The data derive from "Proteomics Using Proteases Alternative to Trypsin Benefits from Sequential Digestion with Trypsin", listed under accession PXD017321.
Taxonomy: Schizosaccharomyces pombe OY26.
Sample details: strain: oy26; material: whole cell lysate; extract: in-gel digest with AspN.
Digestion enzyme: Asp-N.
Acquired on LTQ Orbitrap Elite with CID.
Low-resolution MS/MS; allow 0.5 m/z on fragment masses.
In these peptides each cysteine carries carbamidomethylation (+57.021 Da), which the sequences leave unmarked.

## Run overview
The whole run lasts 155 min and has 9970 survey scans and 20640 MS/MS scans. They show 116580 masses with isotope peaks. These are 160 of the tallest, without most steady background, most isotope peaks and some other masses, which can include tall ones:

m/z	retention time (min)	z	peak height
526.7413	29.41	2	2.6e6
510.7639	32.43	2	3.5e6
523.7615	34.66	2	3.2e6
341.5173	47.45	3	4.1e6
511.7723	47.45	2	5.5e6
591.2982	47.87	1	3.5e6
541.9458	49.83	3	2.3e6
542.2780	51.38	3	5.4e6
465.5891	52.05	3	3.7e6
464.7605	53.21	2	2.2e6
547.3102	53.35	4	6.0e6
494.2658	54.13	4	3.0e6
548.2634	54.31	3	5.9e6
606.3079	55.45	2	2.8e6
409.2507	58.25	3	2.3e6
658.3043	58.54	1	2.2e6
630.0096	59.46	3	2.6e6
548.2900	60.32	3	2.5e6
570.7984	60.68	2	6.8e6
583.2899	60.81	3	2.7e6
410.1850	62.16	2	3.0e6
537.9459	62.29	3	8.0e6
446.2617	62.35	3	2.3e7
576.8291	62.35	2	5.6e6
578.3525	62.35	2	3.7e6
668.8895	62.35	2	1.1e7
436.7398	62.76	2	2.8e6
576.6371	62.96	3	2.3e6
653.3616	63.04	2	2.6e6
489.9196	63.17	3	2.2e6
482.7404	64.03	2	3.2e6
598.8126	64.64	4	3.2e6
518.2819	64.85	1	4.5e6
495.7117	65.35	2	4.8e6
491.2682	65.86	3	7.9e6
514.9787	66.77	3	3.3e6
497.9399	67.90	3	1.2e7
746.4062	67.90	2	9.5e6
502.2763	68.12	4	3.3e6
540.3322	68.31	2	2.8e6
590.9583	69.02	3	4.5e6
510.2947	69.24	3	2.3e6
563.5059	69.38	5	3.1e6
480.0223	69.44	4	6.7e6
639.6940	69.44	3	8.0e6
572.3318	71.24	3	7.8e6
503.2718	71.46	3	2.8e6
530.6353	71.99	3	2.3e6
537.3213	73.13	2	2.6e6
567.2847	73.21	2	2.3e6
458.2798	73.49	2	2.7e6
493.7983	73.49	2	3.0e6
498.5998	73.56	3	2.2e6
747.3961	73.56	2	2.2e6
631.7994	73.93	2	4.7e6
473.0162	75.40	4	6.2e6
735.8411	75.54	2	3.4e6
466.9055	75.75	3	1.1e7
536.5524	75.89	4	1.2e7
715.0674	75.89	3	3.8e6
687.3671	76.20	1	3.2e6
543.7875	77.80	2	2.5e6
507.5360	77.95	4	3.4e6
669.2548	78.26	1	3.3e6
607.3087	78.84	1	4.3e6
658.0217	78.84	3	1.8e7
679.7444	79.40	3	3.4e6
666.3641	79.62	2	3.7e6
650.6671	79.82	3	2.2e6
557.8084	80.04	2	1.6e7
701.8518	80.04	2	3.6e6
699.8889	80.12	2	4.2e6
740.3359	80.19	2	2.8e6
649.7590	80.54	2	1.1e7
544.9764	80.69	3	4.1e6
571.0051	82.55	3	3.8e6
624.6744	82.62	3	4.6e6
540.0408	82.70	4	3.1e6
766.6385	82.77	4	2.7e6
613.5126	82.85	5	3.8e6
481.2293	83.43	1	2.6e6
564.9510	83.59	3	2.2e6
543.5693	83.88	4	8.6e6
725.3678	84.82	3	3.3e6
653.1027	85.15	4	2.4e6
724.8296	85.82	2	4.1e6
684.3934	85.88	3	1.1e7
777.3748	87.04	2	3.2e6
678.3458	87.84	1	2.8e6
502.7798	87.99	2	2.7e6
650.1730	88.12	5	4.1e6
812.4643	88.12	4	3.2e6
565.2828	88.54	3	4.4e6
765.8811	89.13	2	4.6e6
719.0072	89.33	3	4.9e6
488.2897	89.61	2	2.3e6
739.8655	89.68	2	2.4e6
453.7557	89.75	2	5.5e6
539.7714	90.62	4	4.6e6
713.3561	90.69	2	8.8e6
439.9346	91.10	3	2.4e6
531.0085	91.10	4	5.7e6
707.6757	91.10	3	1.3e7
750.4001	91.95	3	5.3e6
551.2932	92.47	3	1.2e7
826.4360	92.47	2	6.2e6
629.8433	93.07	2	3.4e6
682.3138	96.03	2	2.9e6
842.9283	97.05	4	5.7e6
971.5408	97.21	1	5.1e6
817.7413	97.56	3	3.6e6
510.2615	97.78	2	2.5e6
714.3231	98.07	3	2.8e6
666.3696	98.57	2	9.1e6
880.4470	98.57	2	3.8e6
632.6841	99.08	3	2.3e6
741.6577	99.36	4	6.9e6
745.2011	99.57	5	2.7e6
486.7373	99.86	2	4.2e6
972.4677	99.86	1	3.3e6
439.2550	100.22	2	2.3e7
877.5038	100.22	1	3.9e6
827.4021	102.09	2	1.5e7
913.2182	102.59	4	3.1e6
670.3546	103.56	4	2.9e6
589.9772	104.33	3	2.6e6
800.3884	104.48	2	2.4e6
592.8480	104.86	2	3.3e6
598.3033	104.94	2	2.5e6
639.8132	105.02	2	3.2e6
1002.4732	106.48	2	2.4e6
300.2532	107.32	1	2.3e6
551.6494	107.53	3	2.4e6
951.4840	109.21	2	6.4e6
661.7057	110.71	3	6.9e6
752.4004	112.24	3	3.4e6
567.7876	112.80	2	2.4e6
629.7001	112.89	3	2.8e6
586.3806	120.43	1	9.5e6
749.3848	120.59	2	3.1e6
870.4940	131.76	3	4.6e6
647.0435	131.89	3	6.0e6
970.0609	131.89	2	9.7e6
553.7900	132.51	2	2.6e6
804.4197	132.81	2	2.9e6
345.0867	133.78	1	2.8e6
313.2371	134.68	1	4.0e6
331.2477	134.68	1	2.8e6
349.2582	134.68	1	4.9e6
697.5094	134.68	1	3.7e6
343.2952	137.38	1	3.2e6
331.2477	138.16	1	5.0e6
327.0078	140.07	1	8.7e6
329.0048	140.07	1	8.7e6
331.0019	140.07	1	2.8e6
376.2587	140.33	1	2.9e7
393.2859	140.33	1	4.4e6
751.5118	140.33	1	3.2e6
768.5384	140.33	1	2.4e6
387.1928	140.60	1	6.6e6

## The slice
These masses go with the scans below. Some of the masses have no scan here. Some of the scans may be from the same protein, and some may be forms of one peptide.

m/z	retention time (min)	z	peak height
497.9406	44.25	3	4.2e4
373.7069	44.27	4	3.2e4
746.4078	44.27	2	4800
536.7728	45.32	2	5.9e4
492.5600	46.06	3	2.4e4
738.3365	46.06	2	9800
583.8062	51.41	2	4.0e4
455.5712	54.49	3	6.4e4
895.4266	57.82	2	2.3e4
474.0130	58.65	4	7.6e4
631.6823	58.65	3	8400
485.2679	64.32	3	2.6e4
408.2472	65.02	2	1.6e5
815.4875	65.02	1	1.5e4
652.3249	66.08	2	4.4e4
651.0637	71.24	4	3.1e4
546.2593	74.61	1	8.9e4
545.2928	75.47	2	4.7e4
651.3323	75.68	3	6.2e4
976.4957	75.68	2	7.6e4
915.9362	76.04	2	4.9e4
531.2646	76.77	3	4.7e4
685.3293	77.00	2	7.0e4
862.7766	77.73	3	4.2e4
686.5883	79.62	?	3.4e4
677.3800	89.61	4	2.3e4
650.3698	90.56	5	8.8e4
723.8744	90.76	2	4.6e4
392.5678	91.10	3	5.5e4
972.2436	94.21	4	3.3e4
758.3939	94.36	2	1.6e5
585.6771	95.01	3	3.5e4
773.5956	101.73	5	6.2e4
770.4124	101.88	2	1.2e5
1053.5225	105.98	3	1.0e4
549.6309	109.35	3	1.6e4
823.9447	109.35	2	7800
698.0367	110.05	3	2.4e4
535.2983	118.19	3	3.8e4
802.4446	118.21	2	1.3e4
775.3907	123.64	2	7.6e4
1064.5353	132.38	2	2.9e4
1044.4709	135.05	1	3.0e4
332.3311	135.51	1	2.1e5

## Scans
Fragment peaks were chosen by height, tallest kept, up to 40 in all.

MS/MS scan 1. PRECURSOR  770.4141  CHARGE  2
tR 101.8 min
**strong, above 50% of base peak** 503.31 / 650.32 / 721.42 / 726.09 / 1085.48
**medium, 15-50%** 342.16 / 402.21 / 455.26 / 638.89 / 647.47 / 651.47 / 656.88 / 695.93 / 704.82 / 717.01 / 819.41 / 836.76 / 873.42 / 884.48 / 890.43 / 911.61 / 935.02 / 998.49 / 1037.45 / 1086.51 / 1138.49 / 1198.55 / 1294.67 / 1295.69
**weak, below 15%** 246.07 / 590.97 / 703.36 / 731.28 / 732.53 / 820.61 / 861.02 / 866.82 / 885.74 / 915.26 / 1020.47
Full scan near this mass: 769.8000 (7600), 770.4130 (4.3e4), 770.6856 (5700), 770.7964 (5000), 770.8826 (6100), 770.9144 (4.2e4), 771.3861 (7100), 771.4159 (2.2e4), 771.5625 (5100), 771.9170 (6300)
Fragment matches:
* 246.07 = y2 +RA
* 402.21 = y4 +GV
* 503.31 = y5 +T
* 650.32 = y6 +F
* 721.42 = y7 +A
* 884.48 = y8 +Y
* 998.49 = y9 +N
* 1085.48 = y10 +S
* 1198.55 = y11 +L
* 342.16 = b3 +DIL
* 455.26 = b4 +L
* 819.41 = b7 +SNY
* 890.43 = b8 +A
* 1037.45 = b9 +F
* 1138.49 = b10 +T
* 1294.67 = b12 +GV
* 726.09 = b13++ +R
* 703.36 = y7-H2O
* 590.97 = y11-H2O++
* 647.47 = y12-H2O++
* 873.42 = b8-NH3
* 1020.47 = b9-NH3
* 651.47 = y6 13C
* 820.61 = b7 13C
* 1086.51 = y10 13C
* 1295.69 = b12 13C
Likeliest peptide: DILLSNYAFTGVRA
Conf.: 0.99
Next best: none
Protein: Probable mitochondrial import receptor subunit tom40 (tom40, O13656)

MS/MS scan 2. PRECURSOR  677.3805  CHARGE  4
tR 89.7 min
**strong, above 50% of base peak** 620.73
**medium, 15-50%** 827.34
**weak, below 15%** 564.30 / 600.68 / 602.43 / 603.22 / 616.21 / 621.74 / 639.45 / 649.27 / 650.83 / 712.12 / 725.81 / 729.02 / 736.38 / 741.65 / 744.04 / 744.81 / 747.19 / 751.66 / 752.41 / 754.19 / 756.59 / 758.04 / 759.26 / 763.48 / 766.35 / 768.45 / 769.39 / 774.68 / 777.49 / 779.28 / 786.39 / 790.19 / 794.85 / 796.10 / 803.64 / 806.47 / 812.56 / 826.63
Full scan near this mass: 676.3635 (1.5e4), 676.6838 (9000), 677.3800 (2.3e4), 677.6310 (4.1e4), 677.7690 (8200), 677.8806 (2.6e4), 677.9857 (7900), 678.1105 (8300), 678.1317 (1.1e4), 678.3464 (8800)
Fragment matches:
* 794.85 = y22+++
* 751.66 = y14++ or y21+++
Likeliest peptide: DIPEGLFKFGTAVKPKLNAYGSRVV
Conf.: 0.60
Next best: other - 0.40
Protein: ATP-dependent RNA helicase dbp3 (dbp3, Q10202), if the peptide is right

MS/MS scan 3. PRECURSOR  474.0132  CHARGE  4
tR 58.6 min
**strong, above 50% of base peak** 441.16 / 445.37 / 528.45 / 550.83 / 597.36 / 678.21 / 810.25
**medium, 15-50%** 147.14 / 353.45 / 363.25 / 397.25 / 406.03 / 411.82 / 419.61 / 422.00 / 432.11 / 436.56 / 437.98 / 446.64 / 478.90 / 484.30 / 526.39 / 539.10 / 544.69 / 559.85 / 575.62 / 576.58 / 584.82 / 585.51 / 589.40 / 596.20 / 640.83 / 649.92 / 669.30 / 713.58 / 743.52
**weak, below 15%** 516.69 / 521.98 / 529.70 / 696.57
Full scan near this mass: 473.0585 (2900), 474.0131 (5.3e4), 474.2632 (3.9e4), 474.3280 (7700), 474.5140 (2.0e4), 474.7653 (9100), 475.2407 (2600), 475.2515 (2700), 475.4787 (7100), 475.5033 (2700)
Fragment matches:
* 147.14 = y1 +Q
* 743.52 = y6
* 478.90 = y8++ +NV
* 528.45 = y9++ +V
* 584.82 = y10++ +L
* 678.21 = y12++ +GE
* 713.58 = y13++ +A
* 521.98 = y14+++ +H
* 550.83 = y15+++ +S
* 539.10 = b5
* 596.20 = b6 +G
* 363.25 = b7++ +E
* 419.61 = b8++ +L
* 526.39 = b10++ +VN
* 810.25 = b15++
* 422.00 = y7++ or b12+++
Likeliest peptide: DKSHAGELVNVLRQAKQ
Conf.: 0.99
Next best: none
Protein: ATP-dependent RNA helicase dbp3 (dbp3, Q10202)

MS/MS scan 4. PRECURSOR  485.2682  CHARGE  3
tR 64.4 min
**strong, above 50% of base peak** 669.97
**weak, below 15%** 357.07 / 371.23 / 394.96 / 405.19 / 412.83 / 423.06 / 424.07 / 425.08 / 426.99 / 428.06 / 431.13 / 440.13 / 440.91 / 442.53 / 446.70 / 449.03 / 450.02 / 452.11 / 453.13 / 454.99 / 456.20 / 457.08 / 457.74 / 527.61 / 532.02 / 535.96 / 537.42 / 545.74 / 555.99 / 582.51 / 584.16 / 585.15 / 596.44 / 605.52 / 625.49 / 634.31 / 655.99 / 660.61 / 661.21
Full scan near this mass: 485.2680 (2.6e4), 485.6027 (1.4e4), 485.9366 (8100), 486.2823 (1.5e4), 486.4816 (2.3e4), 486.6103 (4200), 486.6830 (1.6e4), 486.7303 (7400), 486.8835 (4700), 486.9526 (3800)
Fragment matches:
* 440.91 = b12-H2O+++ or y12-H2O+++
* 669.97 = y12++ or b12++
Likeliest peptide: DLKIENKVPETAP
Conf.: 0.99
Next best: none
Protein: Enhancer of mRNA-decapping protein 4-like protein pdc1 (pdc1, O13892)

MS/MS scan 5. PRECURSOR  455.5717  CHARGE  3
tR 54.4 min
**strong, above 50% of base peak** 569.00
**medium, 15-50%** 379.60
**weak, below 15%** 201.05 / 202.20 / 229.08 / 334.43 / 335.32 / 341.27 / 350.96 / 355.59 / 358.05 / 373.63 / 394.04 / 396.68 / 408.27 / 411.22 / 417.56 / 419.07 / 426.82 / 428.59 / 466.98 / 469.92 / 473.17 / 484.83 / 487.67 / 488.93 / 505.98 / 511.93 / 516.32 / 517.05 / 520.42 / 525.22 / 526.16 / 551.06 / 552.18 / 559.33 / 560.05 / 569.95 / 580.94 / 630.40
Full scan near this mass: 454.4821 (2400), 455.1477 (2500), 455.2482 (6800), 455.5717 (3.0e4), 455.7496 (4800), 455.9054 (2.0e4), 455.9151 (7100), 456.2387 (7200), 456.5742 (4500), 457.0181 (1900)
Fragment matches:
* 569.00 = y10++
* 379.60 = y10+++
* 229.08 = b2 +DI
* 580.94 = b10++
* 201.05 = a2
Likeliest peptide: DIPTKSMHLHVS
Conf.: 0.99
Next best: none
Protein: Sphingolipid delta(4)-desaturase (dsd1, O59715)

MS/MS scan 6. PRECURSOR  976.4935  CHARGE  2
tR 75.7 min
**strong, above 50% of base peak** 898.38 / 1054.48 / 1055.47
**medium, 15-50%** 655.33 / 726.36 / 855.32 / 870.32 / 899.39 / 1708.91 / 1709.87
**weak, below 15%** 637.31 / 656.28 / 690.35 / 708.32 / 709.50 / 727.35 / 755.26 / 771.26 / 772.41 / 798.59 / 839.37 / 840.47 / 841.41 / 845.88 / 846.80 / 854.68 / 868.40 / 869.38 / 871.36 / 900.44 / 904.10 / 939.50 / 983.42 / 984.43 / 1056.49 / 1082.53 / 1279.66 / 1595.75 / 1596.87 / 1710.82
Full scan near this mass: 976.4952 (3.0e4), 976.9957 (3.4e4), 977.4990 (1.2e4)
Fragment matches:
* 898.38 = y10
* 1082.53 = y12 +IA
* 1708.91 = y18
* 771.26 = b7
* 870.32 = b8 +V
* 983.42 = b9 +I
* 1054.48 = b10 +A
* 1279.66 = b13 +PGA
* 1595.75 = b17
* 798.59 = b17++
* 655.33 = y7-H2O
* 726.36 = y8-H2O
* 855.32 = y18++ or b18++
* 772.41 = b7 13C
* 871.36 = b8 13C
* 899.39 = y10 13C
* 1055.47 = b10 13C
* 1596.87 = b17 13C
* 1709.87 = y18 13C
Likeliest peptide: DQRGANEVIAPGATSGALPQ
Conf.: 0.85
Next best: other - 0.15
Protein: Mitochondrial import receptor subunit tom22 (tom22, O13813)

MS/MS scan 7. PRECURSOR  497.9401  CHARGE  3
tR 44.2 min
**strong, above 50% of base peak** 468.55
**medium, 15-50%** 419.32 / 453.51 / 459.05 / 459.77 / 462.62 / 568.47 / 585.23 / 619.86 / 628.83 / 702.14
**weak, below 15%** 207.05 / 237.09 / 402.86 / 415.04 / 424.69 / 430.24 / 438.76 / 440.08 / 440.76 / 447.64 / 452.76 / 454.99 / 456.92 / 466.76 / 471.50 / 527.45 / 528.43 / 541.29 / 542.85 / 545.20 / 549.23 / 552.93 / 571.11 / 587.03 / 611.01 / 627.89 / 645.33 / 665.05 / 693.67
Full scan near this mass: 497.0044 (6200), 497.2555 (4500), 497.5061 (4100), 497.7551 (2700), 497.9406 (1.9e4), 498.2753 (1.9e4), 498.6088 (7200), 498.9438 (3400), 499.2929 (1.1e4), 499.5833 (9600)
Fragment matches:
* 237.09 = y2 +FA
* 611.01 = y10++
* 459.77 = y11+++ +R
* 402.86 = b6++
* 471.50 = b7++ +H
* 528.43 = b8++ +N
* 585.23 = b9++ +I
* 628.83 = b10++ +S
* 702.14 = b11++ +F
* 468.55 = b11+++
* 419.32 = y4-H2O or b10+++
Likeliest peptide: DRYIKKHNISFA
Conf.: 0.99
Next best: none
Protein: ATP-dependent RNA helicase dbp3 (dbp3, Q10202)

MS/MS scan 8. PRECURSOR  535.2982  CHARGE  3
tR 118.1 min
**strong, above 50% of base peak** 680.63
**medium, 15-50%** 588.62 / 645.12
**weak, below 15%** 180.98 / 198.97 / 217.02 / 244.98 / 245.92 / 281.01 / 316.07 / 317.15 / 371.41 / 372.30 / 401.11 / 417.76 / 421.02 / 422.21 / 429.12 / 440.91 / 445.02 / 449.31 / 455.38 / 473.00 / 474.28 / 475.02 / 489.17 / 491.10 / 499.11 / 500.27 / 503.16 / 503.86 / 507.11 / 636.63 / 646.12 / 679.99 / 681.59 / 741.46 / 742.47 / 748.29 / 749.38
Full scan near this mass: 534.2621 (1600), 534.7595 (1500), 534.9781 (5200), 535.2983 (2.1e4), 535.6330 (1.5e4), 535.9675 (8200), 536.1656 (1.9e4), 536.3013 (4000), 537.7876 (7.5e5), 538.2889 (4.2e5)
Fragment matches:
* 417.76 = y6++
* 474.28 = y7++ +L
* 588.62 = y9++ +DL
* 645.12 = y10++ +I
* 680.63 = y11++ +A
* 244.98 = b2 +DE
* 316.07 = b3 +A
* 429.12 = b4 +I
* 217.02 = a2
Likeliest peptide: DEAIDLLNRLLRY
Conf.: 0.90
Next best: none
Protein: Casein kinase II subunit alpha (cka1, P40231)

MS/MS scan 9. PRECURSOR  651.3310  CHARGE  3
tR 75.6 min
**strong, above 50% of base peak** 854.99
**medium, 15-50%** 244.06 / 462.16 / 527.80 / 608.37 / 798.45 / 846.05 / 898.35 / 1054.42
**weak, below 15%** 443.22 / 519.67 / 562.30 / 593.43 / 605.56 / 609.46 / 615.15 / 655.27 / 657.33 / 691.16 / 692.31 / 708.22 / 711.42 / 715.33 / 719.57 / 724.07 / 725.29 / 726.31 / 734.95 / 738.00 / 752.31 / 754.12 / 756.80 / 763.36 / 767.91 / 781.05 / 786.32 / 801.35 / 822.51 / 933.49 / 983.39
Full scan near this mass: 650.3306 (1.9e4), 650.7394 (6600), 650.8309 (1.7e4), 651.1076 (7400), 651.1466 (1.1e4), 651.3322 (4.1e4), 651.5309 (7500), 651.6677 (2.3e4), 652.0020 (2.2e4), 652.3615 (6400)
Same neutral mass as scan 6, at another charge and at about the same time. The peaks in common include that scan's b9, b10, b17++ and y10.
Fragment matches:
* 244.06 = y2 +PQ
* 801.35 = y9
* 898.35 = y10 +P
* 983.39 = b9
* 1054.42 = b10 +A
* 527.80 = b10++
* 691.16 = b14++
* 798.45 = b17++ +SGA
* 655.27 = y7-H2O
* 767.91 = y17-H2O++
* 725.29 = b15-H2O++
* 846.05 = b18-H2O++ or y18-H2O++
* 854.99 = y18++ or b18++
Likeliest peptide: DQRGANEVIAPGATSGALPQ
Conf.: 0.90
Next best: none
Protein: Mitochondrial import receptor subunit tom22 (tom22, O13813)

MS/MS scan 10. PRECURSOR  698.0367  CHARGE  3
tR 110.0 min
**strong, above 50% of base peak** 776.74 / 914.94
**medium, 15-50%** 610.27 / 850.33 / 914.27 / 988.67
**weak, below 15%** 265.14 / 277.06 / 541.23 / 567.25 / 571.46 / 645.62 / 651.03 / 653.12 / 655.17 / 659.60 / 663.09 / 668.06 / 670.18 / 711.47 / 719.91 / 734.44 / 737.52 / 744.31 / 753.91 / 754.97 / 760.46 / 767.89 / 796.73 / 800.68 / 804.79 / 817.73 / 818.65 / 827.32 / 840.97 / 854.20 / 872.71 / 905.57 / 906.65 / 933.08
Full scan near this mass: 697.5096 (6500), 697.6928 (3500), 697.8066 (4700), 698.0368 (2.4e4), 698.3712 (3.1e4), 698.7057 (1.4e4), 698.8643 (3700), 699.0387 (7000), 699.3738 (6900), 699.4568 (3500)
Fragment matches:
* 265.14 = y2 +FV
* 541.23 = y4 +FE
* 719.91 = b13++
* 776.74 = b14++ +I
* 850.33 = b15++ +F
* 914.94 = b16++ +E
* 610.27 = b16+++
* 767.89 = b14-NH3++ or b14-H2O++
Likeliest peptide: DIVRDPESKTPSLIFEFV
Conf.: 0.99
Next best: none
Protein: Casein kinase II subunit alpha (cka1, P40231)

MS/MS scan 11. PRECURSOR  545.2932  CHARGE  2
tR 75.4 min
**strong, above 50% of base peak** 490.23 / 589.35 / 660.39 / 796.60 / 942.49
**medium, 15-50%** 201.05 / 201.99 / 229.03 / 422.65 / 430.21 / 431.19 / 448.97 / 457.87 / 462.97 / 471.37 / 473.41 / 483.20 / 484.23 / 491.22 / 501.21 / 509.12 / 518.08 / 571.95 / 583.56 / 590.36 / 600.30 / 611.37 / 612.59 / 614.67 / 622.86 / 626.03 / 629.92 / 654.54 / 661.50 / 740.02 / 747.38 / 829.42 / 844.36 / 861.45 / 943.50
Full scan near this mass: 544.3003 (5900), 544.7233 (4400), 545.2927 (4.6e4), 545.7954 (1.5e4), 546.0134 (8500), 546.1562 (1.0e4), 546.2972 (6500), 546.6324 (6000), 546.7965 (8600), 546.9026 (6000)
Fragment matches:
* 490.23 = y4
* 589.35 = y5 +V
* 660.39 = y6 +A
* 747.38 = y7 +S
* 861.45 = y8 +N
* 431.19 = y8++
* 229.03 = b2 +DL
* 430.21 = b4 +NS
* 501.21 = b5 +A
* 600.30 = b6 +V
* 829.42 = b8 +KT
* 942.49 = b9 +L
* 483.20 = b5-H2O
* 201.05 = a2
* 491.22 = y4 13C
* 590.36 = y5 13C
* 661.50 = y6 13C
* 943.50 = b9 13C
Likeliest peptide: DLNSAVKTLE
Conf.: 0.99
Next best: none
Protein: Sideroflexin fsf1 (fsf1, O13793)

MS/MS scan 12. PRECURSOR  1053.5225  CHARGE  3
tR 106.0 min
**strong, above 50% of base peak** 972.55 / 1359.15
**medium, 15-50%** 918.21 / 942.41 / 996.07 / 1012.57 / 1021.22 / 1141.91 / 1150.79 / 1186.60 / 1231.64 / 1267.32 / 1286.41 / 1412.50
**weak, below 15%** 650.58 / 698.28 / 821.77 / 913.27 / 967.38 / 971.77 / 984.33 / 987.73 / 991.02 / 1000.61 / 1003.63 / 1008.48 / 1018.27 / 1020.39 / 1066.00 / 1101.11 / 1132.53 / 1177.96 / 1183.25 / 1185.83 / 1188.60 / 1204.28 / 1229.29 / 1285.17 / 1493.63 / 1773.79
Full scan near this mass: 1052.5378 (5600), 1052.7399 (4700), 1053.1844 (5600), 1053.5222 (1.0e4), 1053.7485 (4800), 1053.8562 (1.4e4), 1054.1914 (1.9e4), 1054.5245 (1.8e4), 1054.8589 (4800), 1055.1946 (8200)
Fragment matches: none
Likeliest peptide: not identified

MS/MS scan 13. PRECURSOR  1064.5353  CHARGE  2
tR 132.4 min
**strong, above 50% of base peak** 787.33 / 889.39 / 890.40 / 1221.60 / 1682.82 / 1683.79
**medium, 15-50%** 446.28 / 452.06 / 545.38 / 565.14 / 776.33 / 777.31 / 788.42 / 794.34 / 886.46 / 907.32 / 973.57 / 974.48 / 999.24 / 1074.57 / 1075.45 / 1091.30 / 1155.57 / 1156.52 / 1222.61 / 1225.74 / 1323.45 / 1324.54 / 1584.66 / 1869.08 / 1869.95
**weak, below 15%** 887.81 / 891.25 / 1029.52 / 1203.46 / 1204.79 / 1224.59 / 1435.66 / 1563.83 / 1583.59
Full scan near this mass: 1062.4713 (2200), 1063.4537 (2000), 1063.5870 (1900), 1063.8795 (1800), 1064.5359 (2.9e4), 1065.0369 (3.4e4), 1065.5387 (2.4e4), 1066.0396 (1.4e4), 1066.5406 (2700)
Fragment matches:
* 446.28 = y4
* 545.38 = y5 +V
* 787.33 = y7 +NQ
* 886.46 = y8 +V
* 973.57 = y9 +S
* 1074.57 = y10 +T
* 1221.60 = y11 +F
* 1435.66 = y13 +TL
* 1563.83 = y14 +Q
* 452.06 = b3 +(ac)-MDY
* 565.14 = b4 +I
* 794.34 = b6 +QT
* 907.32 = b7 +L
* 1155.57 = b9 +FT
* 1583.59 = b13
* 1682.82 = b14 +V
* 999.24 = b17++ +GEK
* 776.33 = b6-H2O
* 889.39 = b7-H2O
* 1224.59 = b10-H2O
* 788.42 = y7 13C
* 890.40 = b7-H2O 13C
* 974.48 = y9 13C
* 1075.45 = y10 13C
* 1222.61 = y11 13C
* 1683.79 = b14 13C
Likeliest peptide: (ac)-MDYIQTLFTSVNQVGEKI
Conf.: 0.99
Next best: none
Protein: Probable mitochondrial import receptor subunit tom40 (tom40, O13656)

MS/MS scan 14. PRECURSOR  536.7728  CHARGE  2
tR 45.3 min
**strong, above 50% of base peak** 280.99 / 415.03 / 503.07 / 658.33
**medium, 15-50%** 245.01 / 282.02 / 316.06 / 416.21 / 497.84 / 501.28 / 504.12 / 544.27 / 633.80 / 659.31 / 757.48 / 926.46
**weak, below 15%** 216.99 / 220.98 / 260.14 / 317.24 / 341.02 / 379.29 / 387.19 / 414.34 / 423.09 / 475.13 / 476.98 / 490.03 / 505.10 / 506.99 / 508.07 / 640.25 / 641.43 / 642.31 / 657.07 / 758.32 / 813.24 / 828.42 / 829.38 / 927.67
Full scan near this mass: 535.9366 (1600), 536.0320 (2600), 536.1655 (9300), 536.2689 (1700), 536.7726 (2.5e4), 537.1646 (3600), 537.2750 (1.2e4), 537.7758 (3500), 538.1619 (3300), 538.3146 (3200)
Fragment matches:
* 260.14 = y2 +LQ
* 416.21 = y3 +R
* 544.27 = y4 +Q
* 658.33 = y5 +N
* 757.48 = y6 +V
* 379.29 = y6++
* 828.42 = y7 +A
* 245.01 = b2 +DE
* 316.06 = b3 +A
* 813.24 = b7
* 926.46 = b8 +L
* 640.25 = b6-NH3
* 216.99 = a2
* 387.19 = a4
* 501.28 = a5
* 415.03 = b4 or y7++
* 659.31 = y5 13C
* 758.32 = y6 13C
* 829.38 = y7 13C
Likeliest peptide: DEAVNQRLQ
Conf.: 0.99
Next best: none
Protein: Putative monoglyceride lipase (mgl1, O94305)

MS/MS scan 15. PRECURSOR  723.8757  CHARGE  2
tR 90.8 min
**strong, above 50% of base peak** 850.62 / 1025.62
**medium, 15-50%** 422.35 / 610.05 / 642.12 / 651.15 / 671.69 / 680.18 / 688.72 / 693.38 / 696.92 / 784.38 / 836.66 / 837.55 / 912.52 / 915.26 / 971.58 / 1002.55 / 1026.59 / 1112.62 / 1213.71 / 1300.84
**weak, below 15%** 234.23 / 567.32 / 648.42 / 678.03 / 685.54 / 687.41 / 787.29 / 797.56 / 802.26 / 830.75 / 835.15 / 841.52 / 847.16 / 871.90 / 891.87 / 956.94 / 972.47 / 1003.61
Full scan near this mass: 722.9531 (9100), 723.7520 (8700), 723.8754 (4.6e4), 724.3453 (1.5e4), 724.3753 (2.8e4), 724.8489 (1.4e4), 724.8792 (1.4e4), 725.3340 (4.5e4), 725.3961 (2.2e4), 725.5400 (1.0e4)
Fragment matches:
* 234.23 = y2 +SQ
* 422.35 = y4 +ST
* 648.42 = y6 +LL
* 1002.55 = y9 +PRT
* 610.05 = y11++ +TD
* 912.52 = b8
* 1025.62 = b9 +L
* 1112.62 = b10 +S
* 1213.71 = b11 +T
* 1300.84 = b12 +S
* 1003.61 = y9 13C
* 1026.59 = b9 13C
Likeliest peptide: DITDPRTLLSTSQ
Conf.: 0.99
Next best: none
Protein: Sideroflexin fsf1 (fsf1, O13793)

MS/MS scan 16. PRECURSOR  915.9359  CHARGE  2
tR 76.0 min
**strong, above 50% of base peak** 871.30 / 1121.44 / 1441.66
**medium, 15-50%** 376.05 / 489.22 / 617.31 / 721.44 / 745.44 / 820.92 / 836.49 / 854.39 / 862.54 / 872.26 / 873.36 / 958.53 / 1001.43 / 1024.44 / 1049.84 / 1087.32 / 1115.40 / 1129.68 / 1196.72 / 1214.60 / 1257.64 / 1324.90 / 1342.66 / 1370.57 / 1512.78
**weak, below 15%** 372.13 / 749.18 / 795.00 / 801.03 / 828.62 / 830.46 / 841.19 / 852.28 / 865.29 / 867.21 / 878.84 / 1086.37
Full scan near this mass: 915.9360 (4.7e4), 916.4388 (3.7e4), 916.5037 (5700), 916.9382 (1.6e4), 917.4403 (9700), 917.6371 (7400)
Fragment matches:
* 830.46 = y8
* 958.53 = y9 +Q
* 1214.60 = y11 +QQ
* 1342.66 = y12 +Q
* 376.05 = b3 +DEM
* 489.22 = b4 +I
* 617.31 = b5 +Q
* 745.44 = b6 +Q
* 873.36 = b7 +Q
* 1001.43 = b8 +Q
* 1257.64 = b10 +QQ
* 1370.57 = b11 +L
* 1441.66 = b12 +A
* 1512.78 = b13 +A
* 372.13 = y4-H2O
Likeliest peptide: DEMIQQQQQQLAAQTA
Conf.: 0.99
Next best: none
Protein: Probable mitochondrial import receptor subunit tom40 (tom40, O13656)

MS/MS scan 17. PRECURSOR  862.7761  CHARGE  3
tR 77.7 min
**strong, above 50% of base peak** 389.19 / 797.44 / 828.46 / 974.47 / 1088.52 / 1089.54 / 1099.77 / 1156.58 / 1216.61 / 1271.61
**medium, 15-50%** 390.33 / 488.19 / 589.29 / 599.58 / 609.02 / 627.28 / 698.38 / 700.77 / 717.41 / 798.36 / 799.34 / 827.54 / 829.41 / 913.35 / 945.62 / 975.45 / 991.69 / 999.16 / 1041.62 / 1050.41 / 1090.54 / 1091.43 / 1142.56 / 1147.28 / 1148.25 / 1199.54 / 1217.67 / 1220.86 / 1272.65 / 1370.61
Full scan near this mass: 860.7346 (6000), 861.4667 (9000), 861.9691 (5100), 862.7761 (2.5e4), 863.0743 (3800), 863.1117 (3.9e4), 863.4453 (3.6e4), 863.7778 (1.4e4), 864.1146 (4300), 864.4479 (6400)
Fragment matches:
* 389.19 = y3 +IEK
* 488.19 = y4 +V
* 589.29 = y5 +T
* 717.41 = y6 +Q
* 974.47 = y8 +EQ
* 1088.52 = y9 +N
* 1216.61 = y10 +Q
* 609.02 = y10++
* 698.38 = b6
* 797.44 = b7 +V
* 1142.56 = b10 +DET
* 1271.61 = b11 +E
* 1370.61 = b12 +V
* 1099.77 = b19++
* 1156.58 = b20++ +I
* 1220.86 = b21++ +E
* 1199.54 = y10-NH3
* 627.28 = b11-H2O++
* 1147.28 = b20-H2O++
* 798.36 = b7 13C
* 975.45 = y8 13C
* 1089.54 = y9 13C
* 1217.67 = y10 13C
* 1272.65 = b11 13C
Likeliest peptide: VKLEEVVDETEVQNEQQTVIEK
Conf.: 0.99
Next best: none
Protein: Mitochondrial import receptor subunit tom22 (tom22, O13813)

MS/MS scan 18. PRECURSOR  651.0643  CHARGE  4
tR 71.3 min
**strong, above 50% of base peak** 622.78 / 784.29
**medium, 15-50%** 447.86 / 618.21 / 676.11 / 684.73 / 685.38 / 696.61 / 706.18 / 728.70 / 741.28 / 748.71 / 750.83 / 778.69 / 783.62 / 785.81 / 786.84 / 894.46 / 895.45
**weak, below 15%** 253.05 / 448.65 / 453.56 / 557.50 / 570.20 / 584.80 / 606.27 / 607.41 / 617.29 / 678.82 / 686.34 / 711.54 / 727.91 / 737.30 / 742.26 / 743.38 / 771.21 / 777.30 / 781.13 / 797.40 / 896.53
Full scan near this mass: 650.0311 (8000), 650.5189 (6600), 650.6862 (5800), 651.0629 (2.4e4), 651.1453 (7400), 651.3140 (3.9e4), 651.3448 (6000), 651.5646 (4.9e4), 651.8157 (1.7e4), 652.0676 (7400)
Fragment matches:
* 797.40 = y6
* 894.46 = y7 +P
* 447.86 = y7++
* 253.05 = b2 +DH
* 584.80 = b9++
* 684.73 = b11++ +EA
* 785.81 = b13++ +MA
* 570.20 = b14+++ +H
* 617.29 = y10++ or y5-NH3
* 741.28 = y18+++ or b12-H2O++
* 895.45 = y7 13C
Likeliest peptide: DHQERLTCQEAMAHPYFQVLK
Conf.: 0.90
Next best: none
Protein: Casein kinase II subunit alpha (cka1, P40231)

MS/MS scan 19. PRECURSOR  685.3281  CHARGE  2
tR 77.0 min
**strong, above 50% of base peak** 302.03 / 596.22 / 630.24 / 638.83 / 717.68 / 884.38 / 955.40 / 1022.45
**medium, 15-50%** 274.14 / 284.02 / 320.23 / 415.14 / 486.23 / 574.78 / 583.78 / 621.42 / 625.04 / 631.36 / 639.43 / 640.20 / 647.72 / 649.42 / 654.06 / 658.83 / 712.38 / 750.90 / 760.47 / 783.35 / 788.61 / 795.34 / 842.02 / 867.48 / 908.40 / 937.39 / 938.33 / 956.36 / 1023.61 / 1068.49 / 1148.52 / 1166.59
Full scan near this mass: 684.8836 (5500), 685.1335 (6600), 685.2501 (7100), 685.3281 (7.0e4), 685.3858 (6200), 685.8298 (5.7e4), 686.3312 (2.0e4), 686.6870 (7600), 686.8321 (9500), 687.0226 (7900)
Fragment matches:
* 712.38 = y7
* 783.35 = y8 +A
* 884.38 = y9 +T
* 955.40 = y10 +A
* 1068.49 = y11 +I
* 302.03 = b2 +DW
* 415.14 = b3 +I
* 486.23 = b4 +A
* 795.34 = b7 +TAH
* 908.40 = b8 +L
* 1022.45 = b9 +N
* 1166.59 = b11 +GS
* 583.78 = b11++
* 647.72 = b12++ +Q
* 937.39 = y10-H2O
* 284.02 = b2-H2O
* 1148.52 = b11-H2O
* 274.14 = a2
* 956.36 = y10 13C
* 1023.61 = b9 13C
Likeliest peptide: DWIATAHLNGSQG
Conf.: 0.99
Next best: none
Protein: Probable mitochondrial import receptor subunit tom40 (tom40, O13656)

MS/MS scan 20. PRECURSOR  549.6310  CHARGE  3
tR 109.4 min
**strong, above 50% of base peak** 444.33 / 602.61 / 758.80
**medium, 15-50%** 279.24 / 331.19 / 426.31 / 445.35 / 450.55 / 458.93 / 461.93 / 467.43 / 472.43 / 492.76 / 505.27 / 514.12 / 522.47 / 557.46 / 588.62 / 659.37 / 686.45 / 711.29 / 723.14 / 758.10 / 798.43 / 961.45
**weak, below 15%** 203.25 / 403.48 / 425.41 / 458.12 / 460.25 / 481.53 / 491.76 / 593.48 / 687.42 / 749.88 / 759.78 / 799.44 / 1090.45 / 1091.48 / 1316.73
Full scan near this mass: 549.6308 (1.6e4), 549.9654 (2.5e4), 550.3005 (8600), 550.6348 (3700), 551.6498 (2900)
Fragment matches:
* 203.25 = y2 +AL
* 331.19 = y3 +K
* 444.33 = y4 +L
* 557.46 = y5 +L
* 279.24 = y5++
* 686.45 = y6 +E
* 425.41 = y7++ +Y
* 711.29 = b5
* 798.43 = b6 +S
* 961.45 = b7 +Y
* 481.53 = b7++
* 1090.45 = b8 +E
* 602.61 = b9++ +L
* 1316.73 = b10 +L
* 723.14 = b11++ +K
* 758.80 = b12++ +A
* 426.31 = y4-H2O
* 472.43 = b7-H2O++
* 593.48 = b9-H2O++
* 460.25 = y8-NH3++ or y8-H2O++
* 749.88 = b12-NH3++ or b12-H2O++
* 445.35 = y4 13C
* 687.42 = y6 13C
* 799.44 = b6 13C
Likeliest peptide: DIRYYSYELLKAL
Conf.: 0.99
Next best: none
Protein: Casein kinase II subunit alpha (cka1, P40231)

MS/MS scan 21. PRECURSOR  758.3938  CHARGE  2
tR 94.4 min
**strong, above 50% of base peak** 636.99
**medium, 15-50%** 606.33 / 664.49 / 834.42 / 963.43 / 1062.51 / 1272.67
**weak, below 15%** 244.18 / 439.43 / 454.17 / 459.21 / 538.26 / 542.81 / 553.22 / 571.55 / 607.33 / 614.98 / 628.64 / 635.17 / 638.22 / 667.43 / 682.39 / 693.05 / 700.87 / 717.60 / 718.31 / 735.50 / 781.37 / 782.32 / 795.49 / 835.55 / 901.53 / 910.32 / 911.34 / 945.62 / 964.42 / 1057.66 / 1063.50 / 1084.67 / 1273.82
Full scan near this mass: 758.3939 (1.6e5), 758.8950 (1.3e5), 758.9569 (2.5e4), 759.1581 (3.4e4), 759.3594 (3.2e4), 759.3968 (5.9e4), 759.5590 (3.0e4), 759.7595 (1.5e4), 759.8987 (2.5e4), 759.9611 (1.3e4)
Fragment matches:
* 459.21 = y4
* 606.33 = y5 +F
* 735.50 = y6 +E
* 834.42 = y7 +V
* 963.43 = y8 +E
* 1062.51 = y9 +V
* 1272.67 = y11 +PI
* 636.99 = y11++
* 700.87 = y12++ +Q
* 244.18 = b2 +DQ
* 454.17 = b4 +PI
* 553.22 = b5 +V
* 682.39 = b6 +E
* 781.37 = b7 +V
* 910.32 = b8 +E
* 1057.66 = b9 +F
* 664.49 = b11++ +NR
* 718.31 = y6-NH3
* 607.33 = y5 13C
* 782.32 = b7 13C
* 835.55 = y7 13C
* 911.34 = b8 13C
* 964.42 = y8 13C
* 1063.50 = y9 13C
* 1273.82 = y11 13C
Likeliest peptide: DQPIVEVEFNRGL
Conf.: 0.99
Next best: none
Protein: Sideroflexin fsf1 (fsf1, O13793)

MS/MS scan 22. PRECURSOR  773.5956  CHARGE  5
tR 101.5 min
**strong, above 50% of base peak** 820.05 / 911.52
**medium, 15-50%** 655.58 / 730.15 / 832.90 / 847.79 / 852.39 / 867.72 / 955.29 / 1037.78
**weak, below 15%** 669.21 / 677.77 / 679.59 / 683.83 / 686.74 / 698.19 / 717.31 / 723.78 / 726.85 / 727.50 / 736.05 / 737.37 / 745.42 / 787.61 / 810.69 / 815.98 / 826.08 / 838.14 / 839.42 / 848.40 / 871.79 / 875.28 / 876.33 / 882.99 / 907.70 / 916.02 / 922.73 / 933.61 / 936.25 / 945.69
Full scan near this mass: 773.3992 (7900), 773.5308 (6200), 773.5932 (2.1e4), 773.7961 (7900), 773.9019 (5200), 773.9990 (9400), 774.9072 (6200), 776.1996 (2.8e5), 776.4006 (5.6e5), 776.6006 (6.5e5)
Fragment matches: none
Likeliest peptide: unassigned

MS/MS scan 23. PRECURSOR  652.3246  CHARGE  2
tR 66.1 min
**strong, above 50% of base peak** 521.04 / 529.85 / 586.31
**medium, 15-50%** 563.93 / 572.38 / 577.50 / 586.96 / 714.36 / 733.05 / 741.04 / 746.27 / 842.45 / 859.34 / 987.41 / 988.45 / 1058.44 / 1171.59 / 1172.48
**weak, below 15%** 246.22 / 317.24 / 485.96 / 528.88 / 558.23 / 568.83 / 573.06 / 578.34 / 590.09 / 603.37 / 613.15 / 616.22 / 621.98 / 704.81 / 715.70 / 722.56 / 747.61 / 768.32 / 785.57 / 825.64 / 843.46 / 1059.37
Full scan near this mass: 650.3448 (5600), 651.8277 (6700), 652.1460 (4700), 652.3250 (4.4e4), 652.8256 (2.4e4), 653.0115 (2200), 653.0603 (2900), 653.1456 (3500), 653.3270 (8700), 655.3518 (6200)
Fragment matches:
* 246.22 = y2 +LN
* 317.24 = y3 +A
* 558.23 = y5 +LQ
* 714.36 = y6 +R
* 842.45 = y8 +GA
* 485.96 = y9++ +Q
* 590.09 = b6
* 746.27 = b7 +R
* 859.34 = b8 +L
* 987.41 = b9 +Q
* 1058.44 = b10 +A
* 1171.59 = b11 +L
* 586.31 = b11++
* 573.06 = b6-NH3
* 843.46 = y8 13C
* 988.45 = b9 13C
* 1059.37 = b10 13C
* 1172.48 = b11 13C
Likeliest peptide: DMSQGARLQALN
Conf.: 0.99
Next best: none
Protein: ATP-dependent RNA helicase dbp3 (dbp3, Q10202)

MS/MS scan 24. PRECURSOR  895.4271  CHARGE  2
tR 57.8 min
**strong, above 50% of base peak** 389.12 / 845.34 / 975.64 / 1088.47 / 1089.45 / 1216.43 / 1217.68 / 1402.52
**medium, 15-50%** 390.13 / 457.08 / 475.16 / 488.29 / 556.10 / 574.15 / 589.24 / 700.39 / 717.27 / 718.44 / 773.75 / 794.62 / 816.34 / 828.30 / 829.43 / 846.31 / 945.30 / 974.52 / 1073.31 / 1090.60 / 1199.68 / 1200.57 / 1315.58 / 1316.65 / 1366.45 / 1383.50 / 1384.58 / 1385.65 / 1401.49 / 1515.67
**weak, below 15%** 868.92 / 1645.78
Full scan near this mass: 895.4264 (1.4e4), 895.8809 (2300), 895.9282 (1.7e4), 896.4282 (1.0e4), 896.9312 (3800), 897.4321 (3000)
Against scan 17, the neutral mass is about 796.47 Da lighter. Recurring here: that scan's y3, y4, y5, y6, y8, y9 and y10. Moved by the same mass: scan 17's b11 to 475.16 (b4 here), b12 to 574.15 (b5 here).
Fragment matches:
* 389.12 = y3 +IEK
* 488.29 = y4 +V
* 589.24 = y5 +T
* 717.27 = y6 +Q
* 845.34 = y7 +Q
* 974.52 = y8 +E
* 1088.47 = y9 +N
* 1216.43 = y10 +Q
* 1315.58 = y11 +V
* 773.75 = y13++ +TE
* 475.16 = b4
* 574.15 = b5 +V
* 816.34 = b7 +QN
* 945.30 = b8 +E
* 1073.31 = b9 +Q
* 1401.49 = b12 +QTV
* 828.30 = y7-NH3
* 457.08 = b4-H2O
* 556.10 = b5-H2O
* 1383.50 = b12-H2O
* 390.13 = y3 13C
* 846.31 = y7 13C
* 1089.45 = y9 13C
Likeliest peptide: DETEVQNEQQTVIEK
Conf.: 0.99
Next best: none
Protein: Mitochondrial import receptor subunit tom22 (tom22, O13813)

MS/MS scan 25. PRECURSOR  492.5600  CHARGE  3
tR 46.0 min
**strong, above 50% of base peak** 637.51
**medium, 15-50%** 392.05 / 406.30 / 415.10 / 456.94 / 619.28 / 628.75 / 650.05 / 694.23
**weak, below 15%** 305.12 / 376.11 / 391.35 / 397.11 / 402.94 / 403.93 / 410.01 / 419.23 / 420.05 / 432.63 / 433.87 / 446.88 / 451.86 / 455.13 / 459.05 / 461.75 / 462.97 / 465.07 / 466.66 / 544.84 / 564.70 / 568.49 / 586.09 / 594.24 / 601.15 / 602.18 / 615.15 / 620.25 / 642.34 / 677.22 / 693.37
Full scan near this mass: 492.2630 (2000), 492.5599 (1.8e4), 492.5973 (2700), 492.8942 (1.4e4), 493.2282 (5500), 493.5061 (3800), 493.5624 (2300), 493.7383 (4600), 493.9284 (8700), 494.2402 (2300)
Fragment matches:
* 305.12 = y3 +GTK
* 376.11 = y4 +A
* 619.28 = y6 +EN
* 465.07 = y8++ +FY
* 637.51 = y11++ +SKE
* 694.23 = b6
* 586.09 = b10++
* 620.25 = y6 13C
Likeliest peptide: DSSKEFYENAGTK
Conf.: 0.99
Next best: none
Protein: Putative monoglyceride lipase (mgl1, O94305)

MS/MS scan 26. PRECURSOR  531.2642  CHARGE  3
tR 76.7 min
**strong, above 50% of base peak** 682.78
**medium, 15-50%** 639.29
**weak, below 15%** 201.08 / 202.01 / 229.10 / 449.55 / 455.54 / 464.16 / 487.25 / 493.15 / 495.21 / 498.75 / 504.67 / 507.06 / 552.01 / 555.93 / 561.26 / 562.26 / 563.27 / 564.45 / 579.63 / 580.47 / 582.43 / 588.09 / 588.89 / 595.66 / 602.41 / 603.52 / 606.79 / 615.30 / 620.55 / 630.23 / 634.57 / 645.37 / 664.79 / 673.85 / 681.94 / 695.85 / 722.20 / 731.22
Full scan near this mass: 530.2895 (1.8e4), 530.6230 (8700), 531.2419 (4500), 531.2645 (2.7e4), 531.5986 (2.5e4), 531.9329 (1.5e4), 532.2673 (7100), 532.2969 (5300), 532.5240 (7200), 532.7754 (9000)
Fragment matches:
* 507.06 = y8++
* 639.29 = y10++ +TY
* 682.78 = y11++ +S
* 493.15 = y12+++ +L
* 229.10 = b2 +DL
* 722.20 = b12++
* 562.26 = b5-H2O
* 563.27 = b5-NH3
* 201.08 = a2
Likeliest peptide: DLSTYWGRVRHAM
Conf.: 0.90
Next best: none
Protein: Sideroflexin fsf1 (fsf1, O13793)

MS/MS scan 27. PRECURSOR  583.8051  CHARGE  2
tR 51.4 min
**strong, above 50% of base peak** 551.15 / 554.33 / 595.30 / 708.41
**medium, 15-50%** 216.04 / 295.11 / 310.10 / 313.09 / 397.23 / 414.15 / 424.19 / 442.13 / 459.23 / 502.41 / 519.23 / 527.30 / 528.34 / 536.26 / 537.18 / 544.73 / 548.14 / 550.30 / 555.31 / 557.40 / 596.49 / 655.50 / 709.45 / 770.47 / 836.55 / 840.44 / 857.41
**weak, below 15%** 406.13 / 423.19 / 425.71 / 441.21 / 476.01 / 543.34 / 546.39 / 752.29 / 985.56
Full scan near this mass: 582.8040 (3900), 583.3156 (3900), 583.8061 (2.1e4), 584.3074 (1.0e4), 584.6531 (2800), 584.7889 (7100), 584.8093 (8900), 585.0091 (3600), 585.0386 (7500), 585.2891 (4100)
Fragment matches:
* 310.10 = y2 +KY
* 397.23 = y3 +S
* 595.30 = y5 +PT
* 708.41 = y6 +L
* 836.55 = y7 +K
* 476.01 = y8++ +N
* 519.23 = y9++ +S
* 459.23 = b4
* 770.47 = b7 +LPT
* 857.41 = b8 +S
* 985.56 = b9 +K
* 313.09 = b3-H2O
* 441.21 = b4-H2O
* 442.13 = b4-NH3
* 554.33 = b5-H2O
* 840.44 = b8-NH3
* 555.31 = b5-H2O 13C
* 596.49 = y5 13C
* 709.45 = y6 13C
Likeliest peptide: (ac)-SSNKLPTSKY
Conf.: 0.99
Next best: none
Protein: Sideroflexin fsf1 (fsf1, O13793)

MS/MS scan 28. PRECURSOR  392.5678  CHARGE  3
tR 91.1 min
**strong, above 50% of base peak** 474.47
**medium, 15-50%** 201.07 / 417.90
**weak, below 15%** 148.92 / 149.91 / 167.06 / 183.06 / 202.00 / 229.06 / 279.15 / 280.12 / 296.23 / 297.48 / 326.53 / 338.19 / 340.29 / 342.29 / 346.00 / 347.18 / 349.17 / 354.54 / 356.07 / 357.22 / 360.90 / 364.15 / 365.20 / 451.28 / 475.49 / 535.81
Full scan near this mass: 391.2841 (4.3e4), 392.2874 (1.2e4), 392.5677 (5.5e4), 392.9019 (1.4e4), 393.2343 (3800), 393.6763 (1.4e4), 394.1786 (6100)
Fragment matches:
* 451.28 = y3 +LRY
* 417.90 = y6++ +NRL
* 474.47 = y7++ +L
* 229.06 = b2 +DL
* 201.07 = a2
Likeliest peptide: DLLNRLLRY
Conf.: 0.99
Next best: none
Protein: Casein kinase II subunit alpha (cka1, P40231)

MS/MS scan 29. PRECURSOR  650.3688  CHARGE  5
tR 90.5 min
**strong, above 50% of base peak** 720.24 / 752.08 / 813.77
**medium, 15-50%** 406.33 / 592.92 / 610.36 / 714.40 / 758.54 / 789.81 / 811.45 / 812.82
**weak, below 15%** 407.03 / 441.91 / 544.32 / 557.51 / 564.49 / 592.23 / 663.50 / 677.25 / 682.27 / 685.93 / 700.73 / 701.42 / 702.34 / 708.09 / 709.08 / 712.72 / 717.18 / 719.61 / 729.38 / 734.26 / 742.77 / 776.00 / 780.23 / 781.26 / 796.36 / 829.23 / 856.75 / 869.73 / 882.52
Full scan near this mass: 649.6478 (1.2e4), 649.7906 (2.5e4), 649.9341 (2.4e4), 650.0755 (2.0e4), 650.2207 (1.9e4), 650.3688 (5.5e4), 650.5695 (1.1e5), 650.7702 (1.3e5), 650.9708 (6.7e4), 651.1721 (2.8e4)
Fragment matches: none
Likeliest peptide: no reliable match

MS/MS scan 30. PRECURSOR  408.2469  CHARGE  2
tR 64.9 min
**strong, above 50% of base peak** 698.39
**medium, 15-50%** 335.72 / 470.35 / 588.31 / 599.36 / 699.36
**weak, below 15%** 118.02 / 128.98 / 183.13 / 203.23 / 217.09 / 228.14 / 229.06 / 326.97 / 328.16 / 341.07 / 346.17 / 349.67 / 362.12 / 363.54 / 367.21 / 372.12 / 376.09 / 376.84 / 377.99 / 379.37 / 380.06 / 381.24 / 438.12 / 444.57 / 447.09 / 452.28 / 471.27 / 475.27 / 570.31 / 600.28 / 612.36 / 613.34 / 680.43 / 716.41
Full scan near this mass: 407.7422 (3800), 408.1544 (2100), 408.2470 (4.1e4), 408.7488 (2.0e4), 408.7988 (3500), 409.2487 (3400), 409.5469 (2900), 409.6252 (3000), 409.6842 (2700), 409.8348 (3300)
Fragment matches:
* 118.02 = y1 +V
* 217.09 = y2 +V
* 346.17 = y3 +E
* 588.31 = y5 +LE
* 716.41 = y6 +K
* 228.14 = b2 +VK
* 470.35 = b4 +LE
* 599.36 = b5 +E
* 698.39 = b6 +V
* 570.31 = y5-H2O
* 452.28 = b4-H2O
* 680.43 = b6-H2O
* 349.67 = b6++ or y6-H2O++
* 471.27 = b4 13C
* 600.28 = b5 13C
Likeliest peptide: VKLEEVV
Conf.: 0.99
Next best: none
Protein: Mitochondrial import receptor subunit tom22 (tom22, O13813)

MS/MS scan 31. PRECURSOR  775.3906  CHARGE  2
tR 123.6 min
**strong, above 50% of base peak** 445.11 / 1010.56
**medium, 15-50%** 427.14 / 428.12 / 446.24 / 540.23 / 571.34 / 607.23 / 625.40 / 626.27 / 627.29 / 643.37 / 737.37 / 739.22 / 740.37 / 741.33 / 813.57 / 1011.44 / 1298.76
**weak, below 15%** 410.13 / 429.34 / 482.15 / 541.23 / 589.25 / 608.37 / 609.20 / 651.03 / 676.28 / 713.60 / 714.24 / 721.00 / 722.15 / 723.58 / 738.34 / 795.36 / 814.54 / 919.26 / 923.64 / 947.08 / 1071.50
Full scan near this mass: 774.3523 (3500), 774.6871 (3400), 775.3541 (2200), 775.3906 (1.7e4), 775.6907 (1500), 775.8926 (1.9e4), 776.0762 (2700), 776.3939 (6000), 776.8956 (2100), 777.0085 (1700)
Fragment matches:
* 737.37 = y7
* 1010.56 = y10 +SSV
* 540.23 = b5
* 627.29 = b6 +S
* 714.24 = b7 +S
* 795.36 = b8-H2O
* 541.23 = b5 13C
* 738.34 = y7 13C
Likeliest peptide: DDPLVSSVGSLQVFS
Conf.: 0.90
Next best: none
Protein: Putative monoglyceride lipase (mgl1, O94305)

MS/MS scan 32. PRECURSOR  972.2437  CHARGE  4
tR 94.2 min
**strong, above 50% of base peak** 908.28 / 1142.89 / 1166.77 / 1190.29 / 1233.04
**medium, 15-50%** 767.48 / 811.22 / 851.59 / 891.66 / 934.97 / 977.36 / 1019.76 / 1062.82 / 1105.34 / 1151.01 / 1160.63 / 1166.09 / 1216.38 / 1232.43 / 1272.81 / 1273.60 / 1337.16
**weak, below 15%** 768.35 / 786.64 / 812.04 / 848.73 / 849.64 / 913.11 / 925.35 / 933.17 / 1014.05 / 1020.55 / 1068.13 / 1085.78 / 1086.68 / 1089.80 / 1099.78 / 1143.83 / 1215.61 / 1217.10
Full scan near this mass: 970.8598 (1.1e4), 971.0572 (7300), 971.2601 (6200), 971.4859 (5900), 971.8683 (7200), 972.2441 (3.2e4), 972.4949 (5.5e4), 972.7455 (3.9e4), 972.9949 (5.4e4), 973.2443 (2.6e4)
Fragment matches:
* 851.59 = b16++
* 908.28 = b17++ +L
* 1151.01 = b22++
* 1216.38 = b23++ +M
* 1272.81 = b24++ +I
* 1337.16 = b25++ +Q
* 891.66 = b25+++
* 1142.89 = b31+++
* 1190.29 = b33+++ +AA
* 1233.04 = b34+++ +Q
* 1019.76 = b20-H2O++ or b28+++
Likeliest peptide: DHPNRNAKVGLGLSLELPGSDEMIQQQQQQLAAQTA
Conf.: 0.90
Next best: none
Protein: Probable mitochondrial import receptor subunit tom40 (tom40, O13656)

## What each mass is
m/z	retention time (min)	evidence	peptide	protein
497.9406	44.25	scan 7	DRYIKKHNISFA	dbp3
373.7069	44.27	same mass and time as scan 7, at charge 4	DRYIKKHNISFA	dbp3
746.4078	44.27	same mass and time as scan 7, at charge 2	DRYIKKHNISFA	dbp3
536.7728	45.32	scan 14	DEAVNQRLQ	mgl1
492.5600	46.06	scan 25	DSSKEFYENAGTK	mgl1
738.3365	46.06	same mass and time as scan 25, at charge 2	DSSKEFYENAGTK	mgl1
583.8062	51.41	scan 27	(ac)-SSNKLPTSKY	fsf1
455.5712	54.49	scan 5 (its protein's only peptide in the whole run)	DIPTKSMHLHVS	dsd1 (rests on one peptide)
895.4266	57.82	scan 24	DETEVQNEQQTVIEK	tom22
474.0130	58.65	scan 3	DKSHAGELVNVLRQAKQ	dbp3
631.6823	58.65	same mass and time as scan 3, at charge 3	DKSHAGELVNVLRQAKQ	dbp3
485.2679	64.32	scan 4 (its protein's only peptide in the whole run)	DLKIENKVPETAP	pdc1 (rests on one peptide)
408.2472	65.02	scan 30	VKLEEVV	tom22
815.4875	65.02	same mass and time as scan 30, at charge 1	VKLEEVV	tom22
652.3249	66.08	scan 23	DMSQGARLQALN	dbp3
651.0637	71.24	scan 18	DHQERLTCQEAMAHPYFQVLK	cka1
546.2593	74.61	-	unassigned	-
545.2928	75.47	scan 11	DLNSAVKTLE	fsf1
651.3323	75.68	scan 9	DQRGANEVIAPGATSGALPQ	tom22
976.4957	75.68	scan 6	DQRGANEVIAPGATSGALPQ	tom22
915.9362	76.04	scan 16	DEMIQQQQQQLAAQTA	tom40
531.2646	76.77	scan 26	DLSTYWGRVRHAM	fsf1
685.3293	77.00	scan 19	DWIATAHLNGSQG	tom40
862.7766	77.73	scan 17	VKLEEVVDETEVQNEQQTVIEK	tom22
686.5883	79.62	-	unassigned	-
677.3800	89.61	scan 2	DIPEGLFKFGTAVKPKLNAYGSRVV (uncertain)	dbp3, if the peptide is right
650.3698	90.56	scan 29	unassigned	-
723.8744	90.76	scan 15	DITDPRTLLSTSQ	fsf1
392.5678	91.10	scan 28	DLLNRLLRY	cka1
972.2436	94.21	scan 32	DHPNRNAKVGLGLSLELPGSDEMIQQQQQQLAAQTA	tom40
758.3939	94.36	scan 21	DQPIVEVEFNRGL	fsf1
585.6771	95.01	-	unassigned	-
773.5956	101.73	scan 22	unassigned	-
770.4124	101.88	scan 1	DILLSNYAFTGVRA	tom40
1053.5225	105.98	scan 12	unassigned	-
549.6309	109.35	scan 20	DIRYYSYELLKAL	cka1
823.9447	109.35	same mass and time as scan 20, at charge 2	DIRYYSYELLKAL	cka1
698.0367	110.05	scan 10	DIVRDPESKTPSLIFEFV	cka1
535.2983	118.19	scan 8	DEAIDLLNRLLRY	cka1
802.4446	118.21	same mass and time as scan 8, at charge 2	DEAIDLLNRLLRY	cka1
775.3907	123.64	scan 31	DDPLVSSVGSLQVFS	mgl1
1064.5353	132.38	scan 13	(ac)-MDYIQTLFTSVNQVGEKI	tom40
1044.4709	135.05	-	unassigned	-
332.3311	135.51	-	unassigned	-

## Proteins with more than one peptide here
- Scans 1, 13, 16, 19 and 32: 5 peptides of Probable mitochondrial import receptor subunit tom40 (tom40, O13656). These scans cover residues 1-18, 43-56, 210-222 and 309-344 of its 344 residues.
- Scans 3, 7 and 23: 3 peptides of ATP-dependent RNA helicase dbp3 (dbp3, Q10202). These scans cover residues 144-155, 449-460 and 524-540 of its 578 residues. Scan 2 may belong here too.
- Scans 6, 9, 17, 24 and 30: 4 peptides of Mitochondrial import receptor subunit tom22 (tom22, O13813). These scans cover residues 2-23 and 125-144 of its 144 residues.
- Scans 8, 10, 18, 20 and 28: 5 peptides of Casein kinase II subunit alpha (cka1, P40231). These scans cover residues 103-120, 136-148 and 299-332 of its 332 residues.
- Scans 11, 15, 21, 26 and 27: 5 peptides of Sideroflexin fsf1 (fsf1, O13793). These scans cover residues 2-47 and 310-322 of its 322 residues.
- Scans 14, 25 and 31: 3 peptides of Putative monoglyceride lipase (mgl1, O94305). These scans cover residues 168-191 and 225-237 of its 378 residues.